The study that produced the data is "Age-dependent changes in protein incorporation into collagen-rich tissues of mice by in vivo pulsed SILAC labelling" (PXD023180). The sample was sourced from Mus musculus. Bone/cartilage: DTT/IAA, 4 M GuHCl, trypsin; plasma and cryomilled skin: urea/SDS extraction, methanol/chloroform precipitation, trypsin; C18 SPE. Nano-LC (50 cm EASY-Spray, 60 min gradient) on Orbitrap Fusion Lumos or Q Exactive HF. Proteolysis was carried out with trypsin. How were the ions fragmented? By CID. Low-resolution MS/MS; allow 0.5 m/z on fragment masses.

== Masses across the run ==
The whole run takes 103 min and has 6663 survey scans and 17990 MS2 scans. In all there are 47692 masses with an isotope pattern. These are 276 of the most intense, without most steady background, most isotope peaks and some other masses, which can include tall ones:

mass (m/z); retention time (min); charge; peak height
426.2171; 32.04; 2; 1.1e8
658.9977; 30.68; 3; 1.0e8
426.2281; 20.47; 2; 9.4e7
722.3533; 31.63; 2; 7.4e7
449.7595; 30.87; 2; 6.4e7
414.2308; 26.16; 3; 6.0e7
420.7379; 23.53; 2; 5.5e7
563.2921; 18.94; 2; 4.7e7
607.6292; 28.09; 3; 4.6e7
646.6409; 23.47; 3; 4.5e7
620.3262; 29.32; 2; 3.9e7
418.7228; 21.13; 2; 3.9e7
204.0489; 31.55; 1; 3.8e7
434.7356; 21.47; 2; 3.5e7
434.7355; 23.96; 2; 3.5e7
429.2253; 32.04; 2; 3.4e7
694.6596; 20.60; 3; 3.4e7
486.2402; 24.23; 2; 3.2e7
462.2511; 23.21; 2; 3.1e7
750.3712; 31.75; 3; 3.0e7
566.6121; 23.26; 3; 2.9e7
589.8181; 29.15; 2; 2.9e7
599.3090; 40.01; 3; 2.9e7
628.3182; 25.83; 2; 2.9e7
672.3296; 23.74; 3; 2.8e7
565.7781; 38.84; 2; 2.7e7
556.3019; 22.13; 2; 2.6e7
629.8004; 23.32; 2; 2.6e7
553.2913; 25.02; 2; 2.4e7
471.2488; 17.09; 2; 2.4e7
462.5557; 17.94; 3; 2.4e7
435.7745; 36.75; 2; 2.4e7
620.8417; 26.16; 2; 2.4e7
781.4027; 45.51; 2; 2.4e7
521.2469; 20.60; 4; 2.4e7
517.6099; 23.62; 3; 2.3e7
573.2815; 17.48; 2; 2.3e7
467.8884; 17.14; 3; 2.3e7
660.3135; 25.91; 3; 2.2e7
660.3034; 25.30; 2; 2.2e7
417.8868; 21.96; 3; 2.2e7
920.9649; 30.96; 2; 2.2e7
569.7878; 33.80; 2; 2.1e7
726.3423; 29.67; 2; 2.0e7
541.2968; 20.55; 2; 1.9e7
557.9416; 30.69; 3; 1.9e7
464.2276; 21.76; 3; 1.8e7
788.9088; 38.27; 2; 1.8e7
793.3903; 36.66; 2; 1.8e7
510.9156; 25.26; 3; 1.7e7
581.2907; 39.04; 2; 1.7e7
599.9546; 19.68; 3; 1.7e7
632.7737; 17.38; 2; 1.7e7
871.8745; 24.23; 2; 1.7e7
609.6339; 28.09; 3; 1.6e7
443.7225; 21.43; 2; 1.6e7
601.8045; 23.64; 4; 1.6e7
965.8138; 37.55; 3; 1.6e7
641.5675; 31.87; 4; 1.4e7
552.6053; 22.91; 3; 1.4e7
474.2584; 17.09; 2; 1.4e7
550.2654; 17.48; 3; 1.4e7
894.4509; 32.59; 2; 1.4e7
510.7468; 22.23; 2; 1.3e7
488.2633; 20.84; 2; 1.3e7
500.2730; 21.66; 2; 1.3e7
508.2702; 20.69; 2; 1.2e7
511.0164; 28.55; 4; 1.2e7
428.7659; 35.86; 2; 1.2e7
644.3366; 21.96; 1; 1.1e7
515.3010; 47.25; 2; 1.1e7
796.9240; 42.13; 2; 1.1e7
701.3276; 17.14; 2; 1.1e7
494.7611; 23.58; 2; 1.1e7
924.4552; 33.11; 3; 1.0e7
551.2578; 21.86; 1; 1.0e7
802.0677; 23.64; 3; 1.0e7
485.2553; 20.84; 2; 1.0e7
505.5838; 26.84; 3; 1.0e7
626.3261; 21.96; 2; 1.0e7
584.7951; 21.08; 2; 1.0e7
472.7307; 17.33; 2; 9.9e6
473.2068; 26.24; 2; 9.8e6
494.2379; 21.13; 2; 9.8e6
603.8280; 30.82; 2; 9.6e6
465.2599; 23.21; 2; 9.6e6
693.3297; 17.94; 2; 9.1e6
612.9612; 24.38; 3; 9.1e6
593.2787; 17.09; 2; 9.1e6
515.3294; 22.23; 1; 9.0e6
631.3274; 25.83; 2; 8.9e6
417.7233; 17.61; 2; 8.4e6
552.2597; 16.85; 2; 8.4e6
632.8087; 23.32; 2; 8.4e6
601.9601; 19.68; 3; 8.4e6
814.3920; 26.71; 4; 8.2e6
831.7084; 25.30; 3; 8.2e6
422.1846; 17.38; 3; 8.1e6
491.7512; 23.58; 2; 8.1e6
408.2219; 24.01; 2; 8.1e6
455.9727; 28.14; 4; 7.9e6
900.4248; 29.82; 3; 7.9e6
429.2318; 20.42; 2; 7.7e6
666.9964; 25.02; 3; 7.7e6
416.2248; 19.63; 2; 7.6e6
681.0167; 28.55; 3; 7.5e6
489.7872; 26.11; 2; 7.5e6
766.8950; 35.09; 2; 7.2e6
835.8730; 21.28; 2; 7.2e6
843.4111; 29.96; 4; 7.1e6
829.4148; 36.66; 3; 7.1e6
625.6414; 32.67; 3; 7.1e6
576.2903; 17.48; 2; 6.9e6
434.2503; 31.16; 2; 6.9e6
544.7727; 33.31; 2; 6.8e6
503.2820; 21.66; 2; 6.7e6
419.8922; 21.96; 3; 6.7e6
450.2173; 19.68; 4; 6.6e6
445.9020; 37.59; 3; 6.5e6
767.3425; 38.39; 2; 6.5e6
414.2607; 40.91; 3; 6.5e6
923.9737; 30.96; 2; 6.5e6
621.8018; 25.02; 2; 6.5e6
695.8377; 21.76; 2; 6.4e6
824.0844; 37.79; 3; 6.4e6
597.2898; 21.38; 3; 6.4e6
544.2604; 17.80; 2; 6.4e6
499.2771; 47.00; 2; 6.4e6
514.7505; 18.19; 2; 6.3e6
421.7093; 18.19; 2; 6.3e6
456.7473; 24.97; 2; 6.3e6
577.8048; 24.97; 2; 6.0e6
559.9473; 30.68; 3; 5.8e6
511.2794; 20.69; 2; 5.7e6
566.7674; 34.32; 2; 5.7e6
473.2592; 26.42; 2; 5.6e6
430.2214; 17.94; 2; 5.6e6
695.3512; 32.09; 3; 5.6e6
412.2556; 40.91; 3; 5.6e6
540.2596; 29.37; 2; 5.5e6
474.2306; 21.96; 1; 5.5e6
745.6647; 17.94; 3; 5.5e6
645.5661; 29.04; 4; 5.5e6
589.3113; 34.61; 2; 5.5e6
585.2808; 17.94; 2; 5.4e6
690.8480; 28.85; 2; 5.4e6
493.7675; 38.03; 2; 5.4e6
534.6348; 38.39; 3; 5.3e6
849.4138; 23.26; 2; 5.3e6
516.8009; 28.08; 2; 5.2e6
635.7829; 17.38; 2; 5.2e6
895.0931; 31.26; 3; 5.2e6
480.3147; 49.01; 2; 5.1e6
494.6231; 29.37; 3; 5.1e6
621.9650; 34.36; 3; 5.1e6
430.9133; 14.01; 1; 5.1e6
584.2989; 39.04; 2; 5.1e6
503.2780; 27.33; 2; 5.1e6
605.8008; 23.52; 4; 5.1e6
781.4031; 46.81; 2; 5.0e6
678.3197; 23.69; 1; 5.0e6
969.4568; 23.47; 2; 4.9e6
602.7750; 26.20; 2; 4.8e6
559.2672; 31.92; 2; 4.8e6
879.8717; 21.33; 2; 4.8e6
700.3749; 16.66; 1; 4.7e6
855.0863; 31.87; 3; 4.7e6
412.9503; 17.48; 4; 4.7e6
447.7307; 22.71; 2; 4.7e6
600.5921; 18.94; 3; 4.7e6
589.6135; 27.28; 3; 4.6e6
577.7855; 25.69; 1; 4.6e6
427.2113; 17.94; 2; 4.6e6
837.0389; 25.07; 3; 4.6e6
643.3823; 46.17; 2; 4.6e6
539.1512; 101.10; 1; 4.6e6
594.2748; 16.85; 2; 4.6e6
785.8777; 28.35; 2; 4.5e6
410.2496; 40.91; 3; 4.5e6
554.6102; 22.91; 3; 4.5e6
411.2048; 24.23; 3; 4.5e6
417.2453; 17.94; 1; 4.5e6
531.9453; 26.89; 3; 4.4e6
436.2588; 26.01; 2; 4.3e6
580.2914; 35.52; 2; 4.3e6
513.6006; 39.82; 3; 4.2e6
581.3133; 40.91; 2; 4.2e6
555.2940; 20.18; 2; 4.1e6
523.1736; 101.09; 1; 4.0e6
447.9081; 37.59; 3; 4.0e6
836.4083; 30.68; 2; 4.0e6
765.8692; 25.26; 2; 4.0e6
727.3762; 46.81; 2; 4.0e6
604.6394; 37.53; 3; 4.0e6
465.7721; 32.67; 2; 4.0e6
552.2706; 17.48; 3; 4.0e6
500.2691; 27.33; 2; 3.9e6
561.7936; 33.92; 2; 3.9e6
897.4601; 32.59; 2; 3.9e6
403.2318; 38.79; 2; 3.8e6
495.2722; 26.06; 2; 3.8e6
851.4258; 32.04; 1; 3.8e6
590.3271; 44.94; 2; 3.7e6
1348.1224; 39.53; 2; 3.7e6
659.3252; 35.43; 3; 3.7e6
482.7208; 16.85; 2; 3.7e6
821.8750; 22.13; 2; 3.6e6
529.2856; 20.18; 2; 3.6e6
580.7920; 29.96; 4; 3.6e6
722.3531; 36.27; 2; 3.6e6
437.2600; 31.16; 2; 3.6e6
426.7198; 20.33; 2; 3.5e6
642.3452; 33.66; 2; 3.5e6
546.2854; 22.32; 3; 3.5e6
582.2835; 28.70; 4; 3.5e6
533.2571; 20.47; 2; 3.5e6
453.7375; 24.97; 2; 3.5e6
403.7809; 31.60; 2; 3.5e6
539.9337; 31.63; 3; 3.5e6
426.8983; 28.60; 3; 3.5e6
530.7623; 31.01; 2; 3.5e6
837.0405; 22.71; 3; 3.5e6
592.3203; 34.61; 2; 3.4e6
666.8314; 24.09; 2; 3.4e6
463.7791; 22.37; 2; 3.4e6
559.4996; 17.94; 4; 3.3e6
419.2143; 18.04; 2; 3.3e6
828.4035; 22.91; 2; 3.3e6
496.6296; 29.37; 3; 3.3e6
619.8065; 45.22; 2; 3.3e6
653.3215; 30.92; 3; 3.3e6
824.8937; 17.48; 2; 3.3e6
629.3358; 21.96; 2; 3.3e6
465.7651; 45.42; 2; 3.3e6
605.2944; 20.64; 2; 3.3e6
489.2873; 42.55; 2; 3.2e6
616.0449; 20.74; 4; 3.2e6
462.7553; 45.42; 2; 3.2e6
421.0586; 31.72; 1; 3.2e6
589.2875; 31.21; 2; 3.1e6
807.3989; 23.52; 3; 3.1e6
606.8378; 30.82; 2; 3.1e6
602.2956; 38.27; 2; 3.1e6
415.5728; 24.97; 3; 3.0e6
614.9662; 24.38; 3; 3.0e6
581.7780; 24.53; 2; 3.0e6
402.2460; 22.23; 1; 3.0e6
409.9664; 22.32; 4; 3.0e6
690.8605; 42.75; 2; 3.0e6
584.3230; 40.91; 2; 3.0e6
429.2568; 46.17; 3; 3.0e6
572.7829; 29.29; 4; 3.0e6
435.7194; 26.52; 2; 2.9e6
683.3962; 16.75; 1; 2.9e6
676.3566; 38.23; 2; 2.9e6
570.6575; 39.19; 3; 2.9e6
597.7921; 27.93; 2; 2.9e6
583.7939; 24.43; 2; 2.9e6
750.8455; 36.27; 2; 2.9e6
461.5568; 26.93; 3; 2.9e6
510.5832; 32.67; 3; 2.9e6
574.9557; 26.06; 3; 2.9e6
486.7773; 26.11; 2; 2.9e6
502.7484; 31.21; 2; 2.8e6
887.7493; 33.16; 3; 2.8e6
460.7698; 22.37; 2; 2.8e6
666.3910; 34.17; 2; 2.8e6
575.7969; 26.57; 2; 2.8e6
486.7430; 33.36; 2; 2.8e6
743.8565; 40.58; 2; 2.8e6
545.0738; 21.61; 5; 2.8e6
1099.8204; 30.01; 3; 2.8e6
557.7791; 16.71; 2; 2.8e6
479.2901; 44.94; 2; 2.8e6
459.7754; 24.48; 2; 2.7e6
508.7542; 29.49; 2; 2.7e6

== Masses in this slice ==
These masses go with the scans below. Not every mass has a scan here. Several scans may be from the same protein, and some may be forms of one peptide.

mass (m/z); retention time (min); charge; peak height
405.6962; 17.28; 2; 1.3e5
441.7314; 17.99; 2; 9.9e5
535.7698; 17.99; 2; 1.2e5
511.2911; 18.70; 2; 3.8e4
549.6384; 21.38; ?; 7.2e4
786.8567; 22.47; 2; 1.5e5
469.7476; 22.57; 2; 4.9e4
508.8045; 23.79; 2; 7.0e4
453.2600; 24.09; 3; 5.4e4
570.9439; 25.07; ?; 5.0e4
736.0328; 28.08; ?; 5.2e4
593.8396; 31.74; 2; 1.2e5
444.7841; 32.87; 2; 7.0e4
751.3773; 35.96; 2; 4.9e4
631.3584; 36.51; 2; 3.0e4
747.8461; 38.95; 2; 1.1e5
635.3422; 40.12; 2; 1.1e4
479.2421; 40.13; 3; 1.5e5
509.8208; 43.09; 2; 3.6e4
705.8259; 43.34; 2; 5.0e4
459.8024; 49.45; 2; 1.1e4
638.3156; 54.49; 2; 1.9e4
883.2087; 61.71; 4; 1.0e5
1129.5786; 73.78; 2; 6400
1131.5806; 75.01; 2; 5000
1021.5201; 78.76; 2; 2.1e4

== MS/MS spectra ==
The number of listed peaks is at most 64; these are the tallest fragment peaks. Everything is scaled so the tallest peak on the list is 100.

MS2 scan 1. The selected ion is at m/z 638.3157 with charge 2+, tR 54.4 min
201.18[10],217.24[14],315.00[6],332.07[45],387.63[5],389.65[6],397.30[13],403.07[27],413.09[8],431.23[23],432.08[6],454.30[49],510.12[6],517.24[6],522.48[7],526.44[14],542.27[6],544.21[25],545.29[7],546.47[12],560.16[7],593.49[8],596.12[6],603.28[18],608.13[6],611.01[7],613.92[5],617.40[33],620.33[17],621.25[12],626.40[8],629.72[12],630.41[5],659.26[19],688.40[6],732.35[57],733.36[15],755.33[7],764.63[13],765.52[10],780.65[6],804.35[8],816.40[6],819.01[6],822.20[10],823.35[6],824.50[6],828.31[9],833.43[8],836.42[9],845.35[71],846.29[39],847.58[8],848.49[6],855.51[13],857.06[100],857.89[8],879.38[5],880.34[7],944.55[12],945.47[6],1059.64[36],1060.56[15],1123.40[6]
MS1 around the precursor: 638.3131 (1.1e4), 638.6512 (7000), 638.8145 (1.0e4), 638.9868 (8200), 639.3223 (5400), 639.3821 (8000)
Peaks accounted for: 397.30 [y3+] | 454.30 [y4+] | 617.40 [y5+] | 732.35 [y6+] | 845.35 [y7+] | 944.55 [y8+] | 1059.64 [y9+] | 217.24 [b2+] | 332.07 [b3+] | 431.23 [b4+] | 544.21 [b5+] | 659.26 [b6+] | 879.38 [b8+] | 1123.40 [b10+] | 804.35 [b7-H2O+] | 432.08 [b4+ M+1] | 545.29 [b5+ M+1] | 733.36 [y6+ M+1] | 846.29 [y7+ M+1] | 945.47 [y8+ M+1] | 1060.56 [y9+ M+1]
Peptide candidates: {"SEDVLDYGPFK(+6)": "very high, 99%"}
Source protein: Dolichyl-diphosphooligosaccharide--protein glycosyltransferase subunit 1 (Rpn1, Q91YQ5)

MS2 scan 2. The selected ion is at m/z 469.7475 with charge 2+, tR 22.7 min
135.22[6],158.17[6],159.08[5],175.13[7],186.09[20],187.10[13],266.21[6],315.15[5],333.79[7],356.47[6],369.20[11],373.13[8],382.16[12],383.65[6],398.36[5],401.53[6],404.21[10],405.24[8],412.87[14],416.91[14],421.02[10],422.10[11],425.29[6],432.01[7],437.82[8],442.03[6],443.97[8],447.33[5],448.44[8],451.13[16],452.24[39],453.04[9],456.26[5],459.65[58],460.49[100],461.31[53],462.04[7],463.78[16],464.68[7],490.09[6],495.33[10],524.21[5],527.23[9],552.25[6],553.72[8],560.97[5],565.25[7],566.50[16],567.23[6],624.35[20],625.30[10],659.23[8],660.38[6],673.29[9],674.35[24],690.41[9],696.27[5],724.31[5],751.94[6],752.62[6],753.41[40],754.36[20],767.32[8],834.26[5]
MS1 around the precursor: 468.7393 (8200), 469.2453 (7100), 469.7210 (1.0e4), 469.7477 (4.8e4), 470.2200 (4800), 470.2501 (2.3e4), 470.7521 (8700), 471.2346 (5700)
Peaks accounted for: 382.16 [y3+] | 495.33 [y4+] | 624.35 [y5+] | 753.41 [y6+] | 412.87 [y7++] | 186.09 [b2+] | 315.15 [b3+] | 158.17 [a2+] | 460.49 [prec-H2O++] | 625.30 [y5+ M+1] | 754.36 [y6+ M+1]
Peptide candidates: {"NAEELQTK(+6)": "very high, 98%"}
Source protein: Apolipoprotein A-IV (Apoa4, P06728)

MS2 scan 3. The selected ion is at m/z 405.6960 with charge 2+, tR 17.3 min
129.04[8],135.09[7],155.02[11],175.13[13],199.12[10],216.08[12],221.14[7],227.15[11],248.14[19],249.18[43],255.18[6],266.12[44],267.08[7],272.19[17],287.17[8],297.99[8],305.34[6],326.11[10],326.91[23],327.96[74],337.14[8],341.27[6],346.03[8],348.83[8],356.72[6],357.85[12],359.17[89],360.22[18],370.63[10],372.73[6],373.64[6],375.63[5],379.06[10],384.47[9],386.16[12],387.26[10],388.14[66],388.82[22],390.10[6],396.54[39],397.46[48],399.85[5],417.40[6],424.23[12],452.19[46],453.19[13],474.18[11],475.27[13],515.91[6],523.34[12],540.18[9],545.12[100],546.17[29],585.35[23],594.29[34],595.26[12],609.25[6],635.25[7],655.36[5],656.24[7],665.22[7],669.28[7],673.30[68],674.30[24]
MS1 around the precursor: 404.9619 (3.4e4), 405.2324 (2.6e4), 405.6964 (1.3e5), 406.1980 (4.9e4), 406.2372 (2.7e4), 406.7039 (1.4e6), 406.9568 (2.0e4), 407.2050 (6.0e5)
Peaks accounted for: 175.13 [y1+] | 272.19 [y2+] | 359.17 [y3+] | 474.18 [y4+] | 545.12 [y5+] | 673.30 [y6+] | 266.12 [b2+] | 337.14 [b3+] | 452.19 [b4+] | 255.18 [y2-NH3+] | 341.27 [y3-H2O+] | 655.36 [y6-H2O+] | 656.24 [y6-NH3+] | 248.14 [b2-H2O+] | 249.18 [b2-NH3+] | 424.23 [a4+] | 396.54 [prec-H2O++] | 360.22 [y3+ M+1] | 453.19 [b4+ M+1] | 546.17 [y5+ M+1] | 674.30 [y6+ M+1]
Peptide candidates: {"HQADSPR": "very high, 99%"}
Source protein: Truncated profilaggrin/filaggrin flaky tail mutant form (Flg, C1KG51)

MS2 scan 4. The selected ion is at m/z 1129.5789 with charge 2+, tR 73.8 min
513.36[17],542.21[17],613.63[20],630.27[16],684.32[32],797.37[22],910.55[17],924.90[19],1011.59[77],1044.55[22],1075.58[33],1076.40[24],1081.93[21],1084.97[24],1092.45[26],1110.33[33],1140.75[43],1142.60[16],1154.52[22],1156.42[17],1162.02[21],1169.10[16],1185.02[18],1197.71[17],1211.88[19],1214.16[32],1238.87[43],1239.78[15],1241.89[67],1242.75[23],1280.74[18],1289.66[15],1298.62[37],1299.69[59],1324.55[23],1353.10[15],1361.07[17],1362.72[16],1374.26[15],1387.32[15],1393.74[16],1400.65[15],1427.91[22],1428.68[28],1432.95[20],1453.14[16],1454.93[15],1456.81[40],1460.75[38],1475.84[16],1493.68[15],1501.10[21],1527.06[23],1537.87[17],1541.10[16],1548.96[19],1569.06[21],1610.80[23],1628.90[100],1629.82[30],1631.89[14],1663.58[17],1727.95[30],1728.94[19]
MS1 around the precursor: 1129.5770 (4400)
Peaks accounted for: 542.21 [y4+] | 684.32 [y6+] | 797.37 [y7+] | 910.55 [y8+] | 1011.59 [y9+] | 1197.71 [y11+] | 1298.62 [y12+] | 1456.81 [y14+] | 1628.90 [y16+] | 1727.95 [y17+] | 630.27 [b6+] | 1280.74 [y12-H2O+] | 1629.82 [y16+ M+1] | 1728.94 [y17+ M+1]
Peptide candidates: {"SQDAEVGDGTTSVTLLAAEFLK(+6)": "very high, 99%"}
Source protein: T-complex protein 1 subunit eta (Cct7, P80313)

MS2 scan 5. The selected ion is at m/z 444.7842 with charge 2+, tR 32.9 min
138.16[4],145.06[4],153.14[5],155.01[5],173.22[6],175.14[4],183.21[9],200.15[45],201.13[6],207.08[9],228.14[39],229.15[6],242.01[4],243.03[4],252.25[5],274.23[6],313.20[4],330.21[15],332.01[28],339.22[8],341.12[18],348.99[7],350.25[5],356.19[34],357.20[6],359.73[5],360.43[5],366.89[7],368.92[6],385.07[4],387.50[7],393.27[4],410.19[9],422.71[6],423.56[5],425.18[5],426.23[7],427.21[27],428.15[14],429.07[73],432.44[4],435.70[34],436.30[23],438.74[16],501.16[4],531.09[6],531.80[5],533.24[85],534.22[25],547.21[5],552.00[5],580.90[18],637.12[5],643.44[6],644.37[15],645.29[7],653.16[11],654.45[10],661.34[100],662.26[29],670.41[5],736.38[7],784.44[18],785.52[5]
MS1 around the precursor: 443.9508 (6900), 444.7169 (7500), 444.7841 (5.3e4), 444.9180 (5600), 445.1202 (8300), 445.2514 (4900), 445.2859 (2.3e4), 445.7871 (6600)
Peaks accounted for: 153.14 [y1+] | 252.25 [y2+] | 436.30 [y4+] | 533.24 [y5+] | 661.34 [y6+] | 228.14 [b2+] | 356.19 [b3+] | 736.38 [b7+] | 643.44 [y6-H2O+] | 644.37 [y6-NH3+] | 339.22 [b3-NH3+] | 200.15 [a2+] | 435.70 [prec-H2O++] | 357.20 [b3+ M+1] | 534.22 [y5+ M+1] | 645.29 [y6-NH3+ M+1] | 662.26 [y6+ M+1]
Peptide candidates: {"NLQPAIVK(+6)": "very high, 99%"}
Source protein: Murinoglobulin-1 (Mug1, P28665) (or a close relative)

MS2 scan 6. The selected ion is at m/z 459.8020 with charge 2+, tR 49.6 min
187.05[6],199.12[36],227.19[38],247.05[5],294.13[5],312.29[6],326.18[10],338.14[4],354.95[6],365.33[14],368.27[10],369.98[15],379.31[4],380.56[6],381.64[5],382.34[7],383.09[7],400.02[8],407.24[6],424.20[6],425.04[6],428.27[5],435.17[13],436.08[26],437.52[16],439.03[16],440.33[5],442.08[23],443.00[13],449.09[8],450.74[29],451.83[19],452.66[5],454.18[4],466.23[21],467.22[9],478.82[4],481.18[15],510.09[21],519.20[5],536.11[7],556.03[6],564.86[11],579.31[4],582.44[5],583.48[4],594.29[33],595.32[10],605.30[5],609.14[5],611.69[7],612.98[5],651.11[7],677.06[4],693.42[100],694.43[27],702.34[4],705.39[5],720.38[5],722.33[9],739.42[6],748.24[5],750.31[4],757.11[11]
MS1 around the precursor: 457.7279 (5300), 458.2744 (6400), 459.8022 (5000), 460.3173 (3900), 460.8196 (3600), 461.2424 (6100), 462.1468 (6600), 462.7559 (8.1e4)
Peaks accounted for: 365.33 [y3+] | 466.23 [y4+] | 227.19 [b2+] | 435.17 [b4-H2O+] | 199.12 [a2+] | 312.29 [a3+] | 450.74 [prec-H2O++]
Peptide candidates: {"EPLLTLVK(+6)": "very high, 98%"}
Source protein: 26S proteasome non-ATPase regulatory subunit 2 (Psmd2, Q8VDM4)

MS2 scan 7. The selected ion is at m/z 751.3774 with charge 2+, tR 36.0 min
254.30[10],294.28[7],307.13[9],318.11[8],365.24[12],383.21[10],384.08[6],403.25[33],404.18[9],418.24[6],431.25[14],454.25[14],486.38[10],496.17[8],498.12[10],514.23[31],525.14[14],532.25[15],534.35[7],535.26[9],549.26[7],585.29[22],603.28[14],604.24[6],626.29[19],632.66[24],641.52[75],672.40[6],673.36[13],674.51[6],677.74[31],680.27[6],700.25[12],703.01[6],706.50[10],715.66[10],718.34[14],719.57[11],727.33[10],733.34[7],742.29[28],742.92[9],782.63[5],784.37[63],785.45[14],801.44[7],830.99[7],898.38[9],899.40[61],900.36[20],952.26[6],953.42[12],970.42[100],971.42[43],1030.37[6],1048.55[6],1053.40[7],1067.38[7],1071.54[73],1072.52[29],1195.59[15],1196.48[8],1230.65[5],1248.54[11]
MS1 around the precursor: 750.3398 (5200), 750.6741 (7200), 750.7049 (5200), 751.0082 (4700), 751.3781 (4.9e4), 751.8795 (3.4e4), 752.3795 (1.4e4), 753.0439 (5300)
Peaks accounted for: 383.21 [y3+] | 454.25 [y4+] | 525.14 [y5+] | 626.29 [y6+] | 727.33 [y7+] | 784.37 [y8+] | 899.40 [y9+] | 970.42 [y10+] | 1071.54 [y11+] | 641.52 [y13++] | 318.11 [b3+] | 431.25 [b4+] | 532.25 [b5+] | 603.28 [b6+] | 718.34 [b7+] | 1048.55 [b11+] | 1248.54 [b13+] | 365.24 [y3-H2O+] | 953.42 [y10-NH3+] | 1053.40 [y11-H2O+] | 514.23 [b5-H2O+] | 585.29 [b6-H2O+] | 700.25 [b7-H2O+] | 1030.37 [b11-H2O+] | 1230.65 [b13-H2O+] | 403.25 [a4+] | 742.29 [prec-H2O++] | 604.24 [b6+ M+1] | 785.45 [y8+ M+1] | 900.36 [y9+ M+1] | 971.42 [y10+ M+1] | 1072.52 [y11+ M+1]
Peptide candidates: {"YGPLTADGTTAAETK(+6)": "very high, 99%"}
Source protein: Tenascin XB (Tnxb, A0A5F8MPH8)

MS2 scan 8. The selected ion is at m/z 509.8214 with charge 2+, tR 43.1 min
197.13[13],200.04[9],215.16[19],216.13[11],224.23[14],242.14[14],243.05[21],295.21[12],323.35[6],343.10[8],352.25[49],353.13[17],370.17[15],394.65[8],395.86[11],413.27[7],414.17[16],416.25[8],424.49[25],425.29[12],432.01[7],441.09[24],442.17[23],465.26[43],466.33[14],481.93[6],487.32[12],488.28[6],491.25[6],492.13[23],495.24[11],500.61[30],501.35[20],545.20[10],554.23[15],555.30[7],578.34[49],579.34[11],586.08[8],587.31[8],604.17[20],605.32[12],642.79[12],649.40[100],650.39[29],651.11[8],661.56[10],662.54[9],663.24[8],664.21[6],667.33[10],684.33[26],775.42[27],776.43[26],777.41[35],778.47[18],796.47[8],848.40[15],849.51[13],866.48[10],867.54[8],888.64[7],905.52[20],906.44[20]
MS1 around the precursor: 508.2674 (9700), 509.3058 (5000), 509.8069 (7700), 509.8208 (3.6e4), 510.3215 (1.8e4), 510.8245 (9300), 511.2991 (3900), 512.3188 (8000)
Peaks accounted for: 295.21 [y3+] | 352.25 [y4+] | 465.26 [y5+] | 578.34 [y6+] | 649.40 [y7+] | 777.41 [y8+] | 905.52 [y10+] | 242.14 [b3+] | 370.17 [b4+] | 554.23 [b6+] | 667.33 [b7+] | 866.48 [b10+] | 413.27 [a5+] | 224.23 [y2+ or b3-H2O+] | 848.40 [y9+ or b10-H2O+] | 500.61 [prec-H2O++] | 466.33 [y5+ M+1] | 555.30 [b6+ M+1] | 579.34 [y6+ M+1] | 778.47 [y8+ M+1]
Peptide candidates: {"LGAQALLGAAK(+6)": "very high, 99%"}
Source protein: Pyrroline-5-carboxylate reductase 1, mitochondrial (Pycr1, Q922W5) (or a close relative)

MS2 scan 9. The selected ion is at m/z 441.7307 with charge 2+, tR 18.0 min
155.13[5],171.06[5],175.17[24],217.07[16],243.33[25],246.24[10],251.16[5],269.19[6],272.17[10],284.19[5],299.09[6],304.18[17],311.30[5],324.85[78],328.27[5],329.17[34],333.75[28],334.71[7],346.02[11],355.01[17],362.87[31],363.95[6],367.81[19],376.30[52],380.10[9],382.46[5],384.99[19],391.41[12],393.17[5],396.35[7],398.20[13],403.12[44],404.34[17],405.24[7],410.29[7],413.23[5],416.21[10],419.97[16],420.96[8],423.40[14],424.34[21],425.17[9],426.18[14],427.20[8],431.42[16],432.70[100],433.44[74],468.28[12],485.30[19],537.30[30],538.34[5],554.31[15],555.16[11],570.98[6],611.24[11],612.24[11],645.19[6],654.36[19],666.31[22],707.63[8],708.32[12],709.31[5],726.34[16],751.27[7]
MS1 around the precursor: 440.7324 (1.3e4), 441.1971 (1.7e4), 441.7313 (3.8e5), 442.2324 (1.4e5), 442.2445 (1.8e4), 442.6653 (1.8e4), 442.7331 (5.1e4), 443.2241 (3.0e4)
Peaks accounted for: 175.17 [y1+] | 272.17 [y2+] | 329.17 [y3+] | 485.30 [y4+] | 243.33 [y4++] | 384.99 [y7++] | 413.23 [y8++] | 269.19 [b4+] | 398.20 [b5+] | 554.31 [b6+] | 611.24 [b7+] | 708.32 [b8+] | 311.30 [y3-H2O+] | 468.28 [y4-NH3+] | 654.36 [y6-NH3+] | 251.16 [b4-H2O+] | 380.10 [b5-H2O+] | 537.30 [b6-NH3+] | 432.70 [prec-H2O++] | 538.34 [b6-NH3+ M+1] | 709.31 [b8+ M+1]
Peptide candidates: {"GGPGERGPR": "very high, 99%"}
Source protein: Collagen alpha-1(VI) chain (Col6a1, Q04857)

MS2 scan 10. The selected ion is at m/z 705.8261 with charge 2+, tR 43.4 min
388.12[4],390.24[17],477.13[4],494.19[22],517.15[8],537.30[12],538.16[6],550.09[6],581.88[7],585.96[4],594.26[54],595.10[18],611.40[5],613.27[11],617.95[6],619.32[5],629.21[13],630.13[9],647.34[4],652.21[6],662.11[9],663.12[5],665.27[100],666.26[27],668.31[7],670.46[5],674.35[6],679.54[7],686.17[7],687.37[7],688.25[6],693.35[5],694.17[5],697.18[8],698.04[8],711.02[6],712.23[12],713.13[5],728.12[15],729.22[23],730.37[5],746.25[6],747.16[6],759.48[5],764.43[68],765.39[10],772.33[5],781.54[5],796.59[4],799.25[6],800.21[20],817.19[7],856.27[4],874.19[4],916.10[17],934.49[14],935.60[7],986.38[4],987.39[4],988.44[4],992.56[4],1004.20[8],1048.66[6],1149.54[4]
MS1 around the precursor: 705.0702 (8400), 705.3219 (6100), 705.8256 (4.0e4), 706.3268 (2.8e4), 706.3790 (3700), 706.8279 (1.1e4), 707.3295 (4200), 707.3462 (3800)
Peaks accounted for: 390.24 [y3+] | 537.30 [y4+] | 594.26 [y5+] | 665.27 [y6+] | 764.43 [y7+] | 934.49 [y9+] | 477.13 [b4+] | 746.25 [b7+] | 1149.54 [b11+] | 517.15 [b5-NH3+] | 629.21 [b6-H2O+] | 729.22 [b7-NH3+] | 799.25 [b8-H2O+] | 856.27 [b9-H2O+] | 595.10 [y5+ M+1] | 666.26 [y6+ M+1] | 730.37 [b7-NH3+ M+1] | 765.39 [y7+ M+1] | 935.60 [y9+ M+1]
Peptide candidates: {"C(cam)SNN(deam)GLVAGFQSR": "moderate, 65%", "C(cam)SN(deam)NGLVAGFQSR": "very low, 30%"}
Source protein: Dermatopontin (Dpt, Q9QZZ6)

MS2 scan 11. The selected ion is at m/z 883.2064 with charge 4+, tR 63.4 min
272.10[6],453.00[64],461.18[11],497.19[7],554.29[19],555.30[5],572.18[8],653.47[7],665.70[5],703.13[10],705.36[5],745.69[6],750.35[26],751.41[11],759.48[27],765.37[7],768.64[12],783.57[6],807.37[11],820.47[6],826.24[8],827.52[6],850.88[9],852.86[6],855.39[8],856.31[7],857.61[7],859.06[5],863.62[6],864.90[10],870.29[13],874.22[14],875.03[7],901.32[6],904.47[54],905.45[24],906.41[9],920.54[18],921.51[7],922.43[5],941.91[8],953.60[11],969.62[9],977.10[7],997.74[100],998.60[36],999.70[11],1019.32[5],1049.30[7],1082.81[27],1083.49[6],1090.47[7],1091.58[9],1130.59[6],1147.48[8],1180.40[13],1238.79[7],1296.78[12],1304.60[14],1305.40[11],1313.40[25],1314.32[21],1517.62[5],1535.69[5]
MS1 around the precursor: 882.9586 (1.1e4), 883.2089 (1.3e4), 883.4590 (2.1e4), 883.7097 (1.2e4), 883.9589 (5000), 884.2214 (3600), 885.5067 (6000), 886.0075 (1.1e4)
Peaks accounted for: -
Peptide candidates: none found

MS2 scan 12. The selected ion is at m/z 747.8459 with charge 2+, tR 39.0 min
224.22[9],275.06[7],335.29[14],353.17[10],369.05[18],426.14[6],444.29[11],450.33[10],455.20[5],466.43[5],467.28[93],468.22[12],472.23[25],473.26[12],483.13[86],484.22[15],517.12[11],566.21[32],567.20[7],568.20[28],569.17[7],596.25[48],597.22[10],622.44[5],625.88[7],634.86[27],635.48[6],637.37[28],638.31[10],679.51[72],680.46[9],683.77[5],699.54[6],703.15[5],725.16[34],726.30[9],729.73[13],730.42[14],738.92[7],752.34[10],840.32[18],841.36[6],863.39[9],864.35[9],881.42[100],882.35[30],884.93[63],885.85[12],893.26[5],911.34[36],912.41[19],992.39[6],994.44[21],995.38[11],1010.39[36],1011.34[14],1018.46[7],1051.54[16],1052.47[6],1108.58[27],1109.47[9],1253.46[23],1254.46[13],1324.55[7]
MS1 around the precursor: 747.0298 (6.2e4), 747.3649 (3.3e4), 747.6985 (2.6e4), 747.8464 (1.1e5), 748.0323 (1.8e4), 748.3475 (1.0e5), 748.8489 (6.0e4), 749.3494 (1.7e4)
Peaks accounted for: 224.22 [y2+] | 353.17 [y3+] | 467.28 [y4+] | 566.21 [y5+] | 637.37 [y6+] | 752.34 [y7+] | 881.42 [y8+] | 994.44 [y9+] | 1051.54 [y10+] | 1108.58 [y11+] | 634.86 [y12++] | 444.29 [b4+] | 335.29 [y3-H2O+] | 450.33 [y4-NH3+] | 863.39 [y8-H2O+] | 864.35 [y8-NH3+] | 625.88 [y12-H2O++] | 369.05 [b3-H2O+] | 426.14 [b4-H2O+] | 483.13 [b5-H2O+] | 596.25 [b6-H2O+] | 840.32 [b8-H2O+] | 911.34 [b9-H2O+] | 1010.39 [b10-H2O+] | 1253.46 [b12-H2O+] | 1324.55 [b13-H2O+] | 738.92 [prec-H2O++] | 468.22 [y4+ M+1] | 484.22 [b5-H2O+ M+1] | 567.20 [y5+ M+1] | 597.22 [b6-H2O+ M+1] | 638.31 [y6+ M+1] | 882.35 [y8+ M+1] | 912.41 [b9-H2O+ M+1] | 995.38 [y9+ M+1] | 1011.34 [b10-H2O+ M+1] | 1052.47 [y10+ M+1] | 1109.47 [y11+ M+1]
Peptide candidates: {"EPC(cam)GGLEDAVNEAK(+6)": "very high, 99%"}
Source protein: Collagen alpha-1(VI) chain (Col6a1, Q04857)

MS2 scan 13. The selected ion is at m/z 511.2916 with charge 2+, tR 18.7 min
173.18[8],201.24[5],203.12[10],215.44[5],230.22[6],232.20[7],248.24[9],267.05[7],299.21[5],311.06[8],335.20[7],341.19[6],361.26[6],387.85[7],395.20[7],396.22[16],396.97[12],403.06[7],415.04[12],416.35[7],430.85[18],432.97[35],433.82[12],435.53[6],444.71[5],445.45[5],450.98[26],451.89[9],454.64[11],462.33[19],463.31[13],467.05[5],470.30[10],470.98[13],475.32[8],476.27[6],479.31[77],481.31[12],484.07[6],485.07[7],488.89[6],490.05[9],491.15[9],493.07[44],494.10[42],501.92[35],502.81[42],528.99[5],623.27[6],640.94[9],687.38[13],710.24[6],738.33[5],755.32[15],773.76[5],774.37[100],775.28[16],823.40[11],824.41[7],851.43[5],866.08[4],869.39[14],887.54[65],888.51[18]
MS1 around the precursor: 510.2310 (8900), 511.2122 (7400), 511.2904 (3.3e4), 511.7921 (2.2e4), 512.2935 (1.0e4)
Peaks accounted for: 687.38 [y7+] | 774.37 [y8+] | 387.85 [y8++] | 887.54 [y9+] | 248.24 [b2+] | 335.20 [b3+] | 493.07 [b5+] | 869.39 [b9+] | 230.22 [b2-H2O+] | 475.32 [b5-H2O+] | 623.27 [b6-NH3+] | 710.24 [b7-NH3+] | 851.43 [b9-H2O+] | 501.92 [prec-H2O++] | 775.28 [y8+ M+1] | 888.51 [y9+ M+1]
Peptide candidates: {"K(+6)LSSAM(ox)SAAK(+6)": "very high, 98%"}
Source protein: Malate dehydrogenase, cytoplasmic (Mdh1, P14152)

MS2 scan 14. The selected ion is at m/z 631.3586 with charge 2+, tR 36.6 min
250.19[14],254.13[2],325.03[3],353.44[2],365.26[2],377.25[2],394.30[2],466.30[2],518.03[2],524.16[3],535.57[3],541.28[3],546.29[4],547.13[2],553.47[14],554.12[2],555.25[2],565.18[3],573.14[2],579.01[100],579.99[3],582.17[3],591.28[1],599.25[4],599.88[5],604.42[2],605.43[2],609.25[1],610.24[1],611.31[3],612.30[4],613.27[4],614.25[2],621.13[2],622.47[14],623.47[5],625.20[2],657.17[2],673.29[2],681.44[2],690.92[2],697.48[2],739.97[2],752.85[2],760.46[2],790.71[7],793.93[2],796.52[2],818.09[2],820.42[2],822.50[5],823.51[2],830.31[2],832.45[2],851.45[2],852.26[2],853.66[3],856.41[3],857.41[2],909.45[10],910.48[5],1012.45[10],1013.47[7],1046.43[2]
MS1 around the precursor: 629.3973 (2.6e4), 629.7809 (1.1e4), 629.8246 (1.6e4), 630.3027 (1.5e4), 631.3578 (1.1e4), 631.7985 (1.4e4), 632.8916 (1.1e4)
Peaks accounted for: 250.19 [y2+] | 565.18 [y5+] | 822.50 [y8+] | 909.45 [y9+] | 553.47 [y11++] | 541.28 [b6+] | 697.48 [b8+] | 1012.45 [b11+] | 604.42 [y6-H2O+] | 605.43 [y6-NH3+] | 823.51 [y8+ M+1] | 910.48 [y9+ M+1] | 1013.47 [b11+ M+1]
Peptide candidates: {"VGPVSTVGVTDPK(+6)": "very high, 99%"}
Source protein: Tenascin XB (Tnxb, A0A5F8MPH8)

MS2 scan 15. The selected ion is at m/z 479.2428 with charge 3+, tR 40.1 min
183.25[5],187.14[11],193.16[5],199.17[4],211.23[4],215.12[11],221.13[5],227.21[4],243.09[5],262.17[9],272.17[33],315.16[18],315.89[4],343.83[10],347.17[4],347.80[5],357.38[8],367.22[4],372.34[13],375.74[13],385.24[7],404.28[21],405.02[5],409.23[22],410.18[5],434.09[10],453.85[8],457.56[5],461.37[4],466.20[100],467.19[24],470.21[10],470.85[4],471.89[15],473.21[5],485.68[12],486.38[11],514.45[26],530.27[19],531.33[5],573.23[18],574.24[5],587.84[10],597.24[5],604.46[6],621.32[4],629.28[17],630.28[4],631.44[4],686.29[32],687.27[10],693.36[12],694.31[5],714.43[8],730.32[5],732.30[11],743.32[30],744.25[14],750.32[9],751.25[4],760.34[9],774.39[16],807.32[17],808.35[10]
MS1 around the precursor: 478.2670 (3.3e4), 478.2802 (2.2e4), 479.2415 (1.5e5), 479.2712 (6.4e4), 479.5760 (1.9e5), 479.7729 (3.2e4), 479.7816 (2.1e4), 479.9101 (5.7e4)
Peaks accounted for: 262.17 [y2+] | 409.23 [y3+] | 466.20 [y4+] | 629.28 [y5+] | 315.16 [y5++] | 686.29 [y6+] | 343.83 [y6++] | 743.32 [y7+] | 372.34 [y7++] | 453.85 [y8++] | 367.22 [b3+] | 530.27 [b4+] | 693.36 [b5+] | 347.17 [b5++] | 750.32 [b6+] | 375.74 [b6++] | 807.32 [b7+] | 404.28 [b7++] | 485.68 [b8++] | 514.45 [b9++] | 587.84 [b10++] | 732.30 [b6-H2O+] | 410.18 [y3+ M+1] | 467.19 [y4+ M+1] | 531.33 [b4+ M+1] | 630.28 [y5+ M+1] | 687.27 [y6+ M+1] | 694.31 [b5+ M+1] | 744.25 [y7+ M+1] | 751.25 [b6+ M+1] | 808.35 [b7+ M+1]
Peptide candidates: {"RPLYYGGYGFSR": "very high, 99%"}
Source protein: Keratin-associated protein 19-5 (Krtap19-5, O08632) (or a close relative)

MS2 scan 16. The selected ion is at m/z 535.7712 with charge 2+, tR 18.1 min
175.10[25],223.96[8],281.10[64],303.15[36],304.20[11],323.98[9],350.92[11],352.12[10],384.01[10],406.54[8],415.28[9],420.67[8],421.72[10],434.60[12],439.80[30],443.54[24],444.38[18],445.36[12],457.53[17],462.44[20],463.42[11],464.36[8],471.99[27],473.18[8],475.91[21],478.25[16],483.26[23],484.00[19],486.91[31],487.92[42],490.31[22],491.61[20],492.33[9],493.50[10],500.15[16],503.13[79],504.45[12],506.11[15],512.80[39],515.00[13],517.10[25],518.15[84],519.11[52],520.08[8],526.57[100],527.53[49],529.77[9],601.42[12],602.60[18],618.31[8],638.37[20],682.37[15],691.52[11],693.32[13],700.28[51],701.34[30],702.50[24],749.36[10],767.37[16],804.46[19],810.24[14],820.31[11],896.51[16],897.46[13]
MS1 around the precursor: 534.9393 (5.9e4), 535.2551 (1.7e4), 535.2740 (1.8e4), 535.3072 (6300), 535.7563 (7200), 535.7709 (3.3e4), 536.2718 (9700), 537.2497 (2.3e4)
Peaks accounted for: 896.51 [y7+] | 492.33 [y8++] | 175.10 [b2+ or y1+] | 303.15 [y2+ or b3+] | 526.57 [prec-H2O++]
Peptide candidates: {"SSQLQSHQR": "moderate, 75%"}
Source protein: Zinc finger protein 61 (Zfp61, Q923D1), if the peptide is right

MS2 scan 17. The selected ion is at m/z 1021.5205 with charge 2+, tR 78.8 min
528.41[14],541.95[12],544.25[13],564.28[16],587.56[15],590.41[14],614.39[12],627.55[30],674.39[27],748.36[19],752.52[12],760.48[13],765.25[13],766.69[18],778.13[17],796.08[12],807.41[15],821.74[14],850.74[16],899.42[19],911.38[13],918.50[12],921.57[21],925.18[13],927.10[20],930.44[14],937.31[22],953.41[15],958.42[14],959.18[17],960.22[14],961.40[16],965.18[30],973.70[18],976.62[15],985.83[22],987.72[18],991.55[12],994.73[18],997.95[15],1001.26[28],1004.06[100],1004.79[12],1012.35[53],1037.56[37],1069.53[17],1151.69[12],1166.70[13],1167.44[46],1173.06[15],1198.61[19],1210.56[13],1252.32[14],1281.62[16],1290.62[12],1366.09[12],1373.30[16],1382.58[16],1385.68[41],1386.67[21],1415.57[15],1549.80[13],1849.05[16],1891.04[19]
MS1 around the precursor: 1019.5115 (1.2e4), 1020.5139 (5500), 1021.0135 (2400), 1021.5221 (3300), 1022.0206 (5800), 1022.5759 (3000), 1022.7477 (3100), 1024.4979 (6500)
Peaks accounted for: -
Peptide candidates: no reliable match

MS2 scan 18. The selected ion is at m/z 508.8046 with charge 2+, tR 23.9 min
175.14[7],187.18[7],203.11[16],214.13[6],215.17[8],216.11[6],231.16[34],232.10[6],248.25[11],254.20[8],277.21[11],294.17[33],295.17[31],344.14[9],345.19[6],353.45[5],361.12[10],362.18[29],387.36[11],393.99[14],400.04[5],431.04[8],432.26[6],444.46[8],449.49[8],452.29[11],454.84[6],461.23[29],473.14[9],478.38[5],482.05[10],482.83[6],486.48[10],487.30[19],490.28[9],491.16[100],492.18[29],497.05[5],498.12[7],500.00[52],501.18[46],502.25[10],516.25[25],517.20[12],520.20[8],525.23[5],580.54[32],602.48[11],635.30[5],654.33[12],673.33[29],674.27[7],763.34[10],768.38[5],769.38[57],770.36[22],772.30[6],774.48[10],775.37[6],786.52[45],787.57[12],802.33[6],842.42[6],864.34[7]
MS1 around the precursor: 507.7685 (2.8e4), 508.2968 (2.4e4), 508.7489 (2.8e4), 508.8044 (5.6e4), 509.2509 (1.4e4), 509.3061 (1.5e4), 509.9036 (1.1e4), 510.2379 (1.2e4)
Peaks accounted for: 254.20 [y2+] | 353.45 [y3+] | 487.30 [y4+] | 602.48 [y5+] | 673.33 [y6+] | 786.52 [y7+] | 393.99 [y7++] | 231.16 [b2+] | 344.14 [b3+] | 763.34 [b7+] | 864.34 [b8+] | 768.38 [y7-H2O+] | 203.11 [a2+] | 500.00 [prec-H2O++] | 674.27 [y6+ M+1] | 787.57 [y7+ M+1]
Peptide candidates: {"TELADK(+6)VTK(+6)": "very high, 99%"}
Source protein: Myosin-9 (Myh9, Q8VDD5)

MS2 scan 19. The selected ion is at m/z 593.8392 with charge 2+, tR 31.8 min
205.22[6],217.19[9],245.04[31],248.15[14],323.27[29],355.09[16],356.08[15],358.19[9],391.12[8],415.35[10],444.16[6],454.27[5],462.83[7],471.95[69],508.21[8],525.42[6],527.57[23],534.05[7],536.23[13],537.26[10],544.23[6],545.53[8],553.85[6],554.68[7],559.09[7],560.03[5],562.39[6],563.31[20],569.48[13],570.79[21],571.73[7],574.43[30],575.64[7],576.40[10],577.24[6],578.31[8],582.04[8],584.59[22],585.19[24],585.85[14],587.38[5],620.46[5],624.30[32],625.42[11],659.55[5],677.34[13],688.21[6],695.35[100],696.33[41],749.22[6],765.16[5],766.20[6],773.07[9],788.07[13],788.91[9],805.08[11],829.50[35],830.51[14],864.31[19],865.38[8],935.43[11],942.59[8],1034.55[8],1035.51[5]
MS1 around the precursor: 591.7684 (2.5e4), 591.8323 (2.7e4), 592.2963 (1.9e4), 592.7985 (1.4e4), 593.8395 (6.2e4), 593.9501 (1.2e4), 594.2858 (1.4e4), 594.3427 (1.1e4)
Peaks accounted for: 323.27 [y3+] | 537.26 [y5+] | 624.30 [y6+] | 695.35 [y7+] | 829.50 [y8+] | 415.35 [y8++] | 942.59 [y9+] | 471.95 [y9++] | 536.23 [y10++] | 245.04 [b2+] | 358.19 [b3+] | 563.31 [b5+] | 864.31 [b8+] | 935.43 [b9+] | 1034.55 [b10+] | 677.34 [y7-H2O+] | 217.19 [a2+] | 625.42 [y6+ M+1] | 696.33 [y7+ M+1] | 830.51 [y8+ M+1] | 865.38 [b8+ M+1] | 1035.51 [b10+ M+1]
Peptide candidates: {"DELK(+6)ASVDAVK(+6)": "very high, 99%"}
Source protein: Collagen alpha-1(VI) chain (Col6a1, Q04857)

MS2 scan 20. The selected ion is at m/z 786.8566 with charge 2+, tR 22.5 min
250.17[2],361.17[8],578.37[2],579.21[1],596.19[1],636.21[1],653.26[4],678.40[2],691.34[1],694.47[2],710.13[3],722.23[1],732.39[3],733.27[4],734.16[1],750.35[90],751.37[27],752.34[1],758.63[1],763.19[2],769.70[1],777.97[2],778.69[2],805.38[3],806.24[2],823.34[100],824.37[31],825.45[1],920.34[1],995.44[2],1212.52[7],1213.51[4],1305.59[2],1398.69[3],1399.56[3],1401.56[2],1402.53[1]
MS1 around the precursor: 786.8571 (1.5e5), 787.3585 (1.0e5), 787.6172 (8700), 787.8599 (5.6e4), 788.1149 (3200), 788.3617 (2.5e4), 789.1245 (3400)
Peaks accounted for: 361.17 [y3+] | 653.26 [y5+] | 823.34 [y7+] | 995.44 [y9+] | 750.35 [b8+] | 1212.52 [b12+] | 1398.69 [b14+] | 805.38 [y7-H2O+] | 732.39 [b8-H2O+] | 733.27 [b8-NH3+] | 777.97 [prec-H2O++] | 734.16 [b8-NH3+ M+1] | 751.37 [b8+ M+1] | 824.37 [y7+ M+1] | 1213.51 [b12+ M+1] | 1399.56 [b14+ M+1]
Peptide candidates: {"GPP(ox)GPRGDP(ox)GYEGER": "moderate, 70%"}
Source protein: Collagen alpha-1(VI) chain (Col6a1, Q04857), if the peptide is right

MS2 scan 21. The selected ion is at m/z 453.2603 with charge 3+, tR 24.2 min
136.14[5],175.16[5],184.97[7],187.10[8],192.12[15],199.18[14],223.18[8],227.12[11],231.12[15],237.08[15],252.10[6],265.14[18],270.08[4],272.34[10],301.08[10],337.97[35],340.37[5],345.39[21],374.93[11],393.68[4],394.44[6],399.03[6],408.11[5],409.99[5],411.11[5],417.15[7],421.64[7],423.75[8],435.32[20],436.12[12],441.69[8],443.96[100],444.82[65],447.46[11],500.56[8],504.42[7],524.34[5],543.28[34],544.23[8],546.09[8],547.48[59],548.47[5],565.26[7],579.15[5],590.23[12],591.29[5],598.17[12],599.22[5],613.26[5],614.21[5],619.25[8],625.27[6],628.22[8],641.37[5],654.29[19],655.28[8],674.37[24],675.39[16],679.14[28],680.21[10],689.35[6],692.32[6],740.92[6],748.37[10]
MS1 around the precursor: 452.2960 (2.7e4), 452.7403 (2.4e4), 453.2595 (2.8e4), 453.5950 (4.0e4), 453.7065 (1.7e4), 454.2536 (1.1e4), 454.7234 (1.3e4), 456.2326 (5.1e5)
Peaks accounted for: 252.10 [y2+] | 543.28 [y5+] | 272.34 [y5++] | 547.48 [y10++] | 598.17 [y11++] | 265.14 [b2+] | 619.25 [b5+] | 237.08 [a2+] | 447.46 [prec-H2O+++] | 544.23 [y5+ M+1]
Peptide candidates: {"YTYGK(+6)PVPGHVK(+6)": "high, 95%"}
Source protein: Murinoglobulin-1 (Mug1, P28665)

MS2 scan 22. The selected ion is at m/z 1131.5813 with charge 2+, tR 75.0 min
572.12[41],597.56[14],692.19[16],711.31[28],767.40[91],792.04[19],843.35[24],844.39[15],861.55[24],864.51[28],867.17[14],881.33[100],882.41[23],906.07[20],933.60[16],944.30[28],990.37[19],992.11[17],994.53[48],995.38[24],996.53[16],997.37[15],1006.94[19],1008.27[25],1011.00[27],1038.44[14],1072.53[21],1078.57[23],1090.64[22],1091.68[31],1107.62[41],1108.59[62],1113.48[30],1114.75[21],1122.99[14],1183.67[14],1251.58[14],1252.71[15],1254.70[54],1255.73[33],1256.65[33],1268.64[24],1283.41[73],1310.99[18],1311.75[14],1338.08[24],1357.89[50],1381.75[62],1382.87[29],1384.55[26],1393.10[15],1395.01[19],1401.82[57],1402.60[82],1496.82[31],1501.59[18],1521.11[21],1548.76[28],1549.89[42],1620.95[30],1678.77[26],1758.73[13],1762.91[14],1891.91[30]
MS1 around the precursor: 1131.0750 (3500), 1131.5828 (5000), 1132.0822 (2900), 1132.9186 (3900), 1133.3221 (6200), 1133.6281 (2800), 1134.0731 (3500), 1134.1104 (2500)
Peaks accounted for: 767.40 [y7+] | 881.33 [y8+] | 994.53 [y9+] | 1107.62 [y10+] | 1254.70 [y11+] | 1401.82 [y12+] | 1548.76 [y13+] | 1011.00 [y18++] | 861.55 [b9+] | 1268.64 [b12+] | 1381.75 [b13+] | 1891.91 [b18+] | 864.51 [y8-NH3+] | 1090.64 [y10-NH3+] | 843.35 [b9-H2O+] | 1251.58 [b12-NH3+] | 882.41 [y8+ M+1] | 995.38 [y9+ M+1] | 1255.73 [y11+ M+1] | 1382.87 [b13+ M+1]
Peptide candidates: {"AVANETGAFFFLINGPEIMSK(+6)": "high, 90%"}
Source protein: Transitional endoplasmic reticulum ATPase (Vcp, Q01853)

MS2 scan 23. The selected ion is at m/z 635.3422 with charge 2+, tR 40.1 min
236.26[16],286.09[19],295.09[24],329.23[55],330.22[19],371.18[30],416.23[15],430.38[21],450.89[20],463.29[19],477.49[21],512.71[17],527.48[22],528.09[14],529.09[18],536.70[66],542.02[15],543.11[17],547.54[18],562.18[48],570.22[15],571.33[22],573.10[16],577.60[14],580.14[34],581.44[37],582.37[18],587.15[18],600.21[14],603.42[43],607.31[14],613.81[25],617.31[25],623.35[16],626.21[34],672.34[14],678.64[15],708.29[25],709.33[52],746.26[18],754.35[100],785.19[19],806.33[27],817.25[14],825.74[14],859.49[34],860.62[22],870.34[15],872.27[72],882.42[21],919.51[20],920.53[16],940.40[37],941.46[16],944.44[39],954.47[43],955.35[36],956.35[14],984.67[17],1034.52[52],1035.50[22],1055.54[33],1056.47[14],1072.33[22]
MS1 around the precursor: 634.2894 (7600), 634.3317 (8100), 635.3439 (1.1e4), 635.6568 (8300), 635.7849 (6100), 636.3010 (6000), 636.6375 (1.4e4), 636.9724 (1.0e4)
Peaks accounted for: 463.29 [y3+] | 562.18 [y4+] | 806.33 [y6+] | 919.51 [y7+] | 1034.52 [y8+] | 236.26 [b2+] | 708.29 [b6+] | 954.47 [b8+] | 626.21 [prec-H2O++] | 1035.50 [y8+ M+1]
Peptide candidates: {"TK(+6)DIEDVFYK(+6)": "very high, 99%"}
Source protein: Serine/arginine-rich splicing factor 1 (Srsf1, Q6PDM2)

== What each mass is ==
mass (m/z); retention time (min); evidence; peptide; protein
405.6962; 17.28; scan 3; HQADSPR; Flg
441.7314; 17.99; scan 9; GGPGERGPR; Col6a1
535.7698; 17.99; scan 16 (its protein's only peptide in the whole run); SSQLQSHQR (uncertain); Zfp61, if the peptide is right (rests on one peptide)
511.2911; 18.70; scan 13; K(+6)LSSAM(ox)SAAK(+6); Mdh1
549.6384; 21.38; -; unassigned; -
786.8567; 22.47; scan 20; GPP(ox)GPRGDP(ox)GYEGER (uncertain); Col6a1, if the peptide is right
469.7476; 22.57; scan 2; NAEELQTK(+6); Apoa4
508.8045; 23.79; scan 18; TELADK(+6)VTK(+6); Myh9
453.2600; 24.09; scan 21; YTYGK(+6)PVPGHVK(+6); Mug1
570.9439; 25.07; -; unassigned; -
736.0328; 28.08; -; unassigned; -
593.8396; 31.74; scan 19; DELK(+6)ASVDAVK(+6); Col6a1
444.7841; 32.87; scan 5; NLQPAIVK(+6); Mug1 (or a close relative)
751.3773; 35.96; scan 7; YGPLTADGTTAAETK(+6); Tnxb
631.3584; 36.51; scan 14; VGPVSTVGVTDPK(+6); Tnxb
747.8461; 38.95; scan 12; EPC(cam)GGLEDAVNEAK(+6); Col6a1
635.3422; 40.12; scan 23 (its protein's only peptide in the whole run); TK(+6)DIEDVFYK(+6); Srsf1 (rests on one peptide)
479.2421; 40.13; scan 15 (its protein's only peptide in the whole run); RPLYYGGYGFSR; Krtap19-5 (or a close relative) (rests on one peptide)
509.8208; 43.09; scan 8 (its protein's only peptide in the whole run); LGAQALLGAAK(+6); Pycr1 (or a close relative) (rests on one peptide)
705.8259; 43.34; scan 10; C(cam)SNN(deam)GLVAGFQSR (site uncertain); Dpt
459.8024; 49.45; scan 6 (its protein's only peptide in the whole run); EPLLTLVK(+6); Psmd2 (rests on one peptide)
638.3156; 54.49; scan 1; SEDVLDYGPFK(+6); Rpn1
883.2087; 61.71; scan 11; unassigned; -
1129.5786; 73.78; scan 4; SQDAEVGDGTTSVTLLAAEFLK(+6); Cct7
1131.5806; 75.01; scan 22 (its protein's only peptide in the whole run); AVANETGAFFFLINGPEIMSK(+6); Vcp (rests on one peptide)
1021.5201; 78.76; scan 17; unassigned; -

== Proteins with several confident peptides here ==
- Scans 5 and 21: 2 peptides of Murinoglobulin-1 (Mug1, P28665). These scans cover residues 254-265 and 1443-1450 of its 1476 residues. 1 of the peptides could also come from a close relative.
- Scans 7 and 14: 2 peptides of Tenascin XB (Tnxb, A0A5F8MPH8). These scans cover residues 1464-1478 and 2494-2506 of its 4356 residues.
- Scans 9, 12 and 19: 3 peptides of Collagen alpha-1(VI) chain (Col6a1, Q04857). These scans cover residues 110-120, 166-179 and 424-432 of its 1025 residues. Scan 20 may belong here too.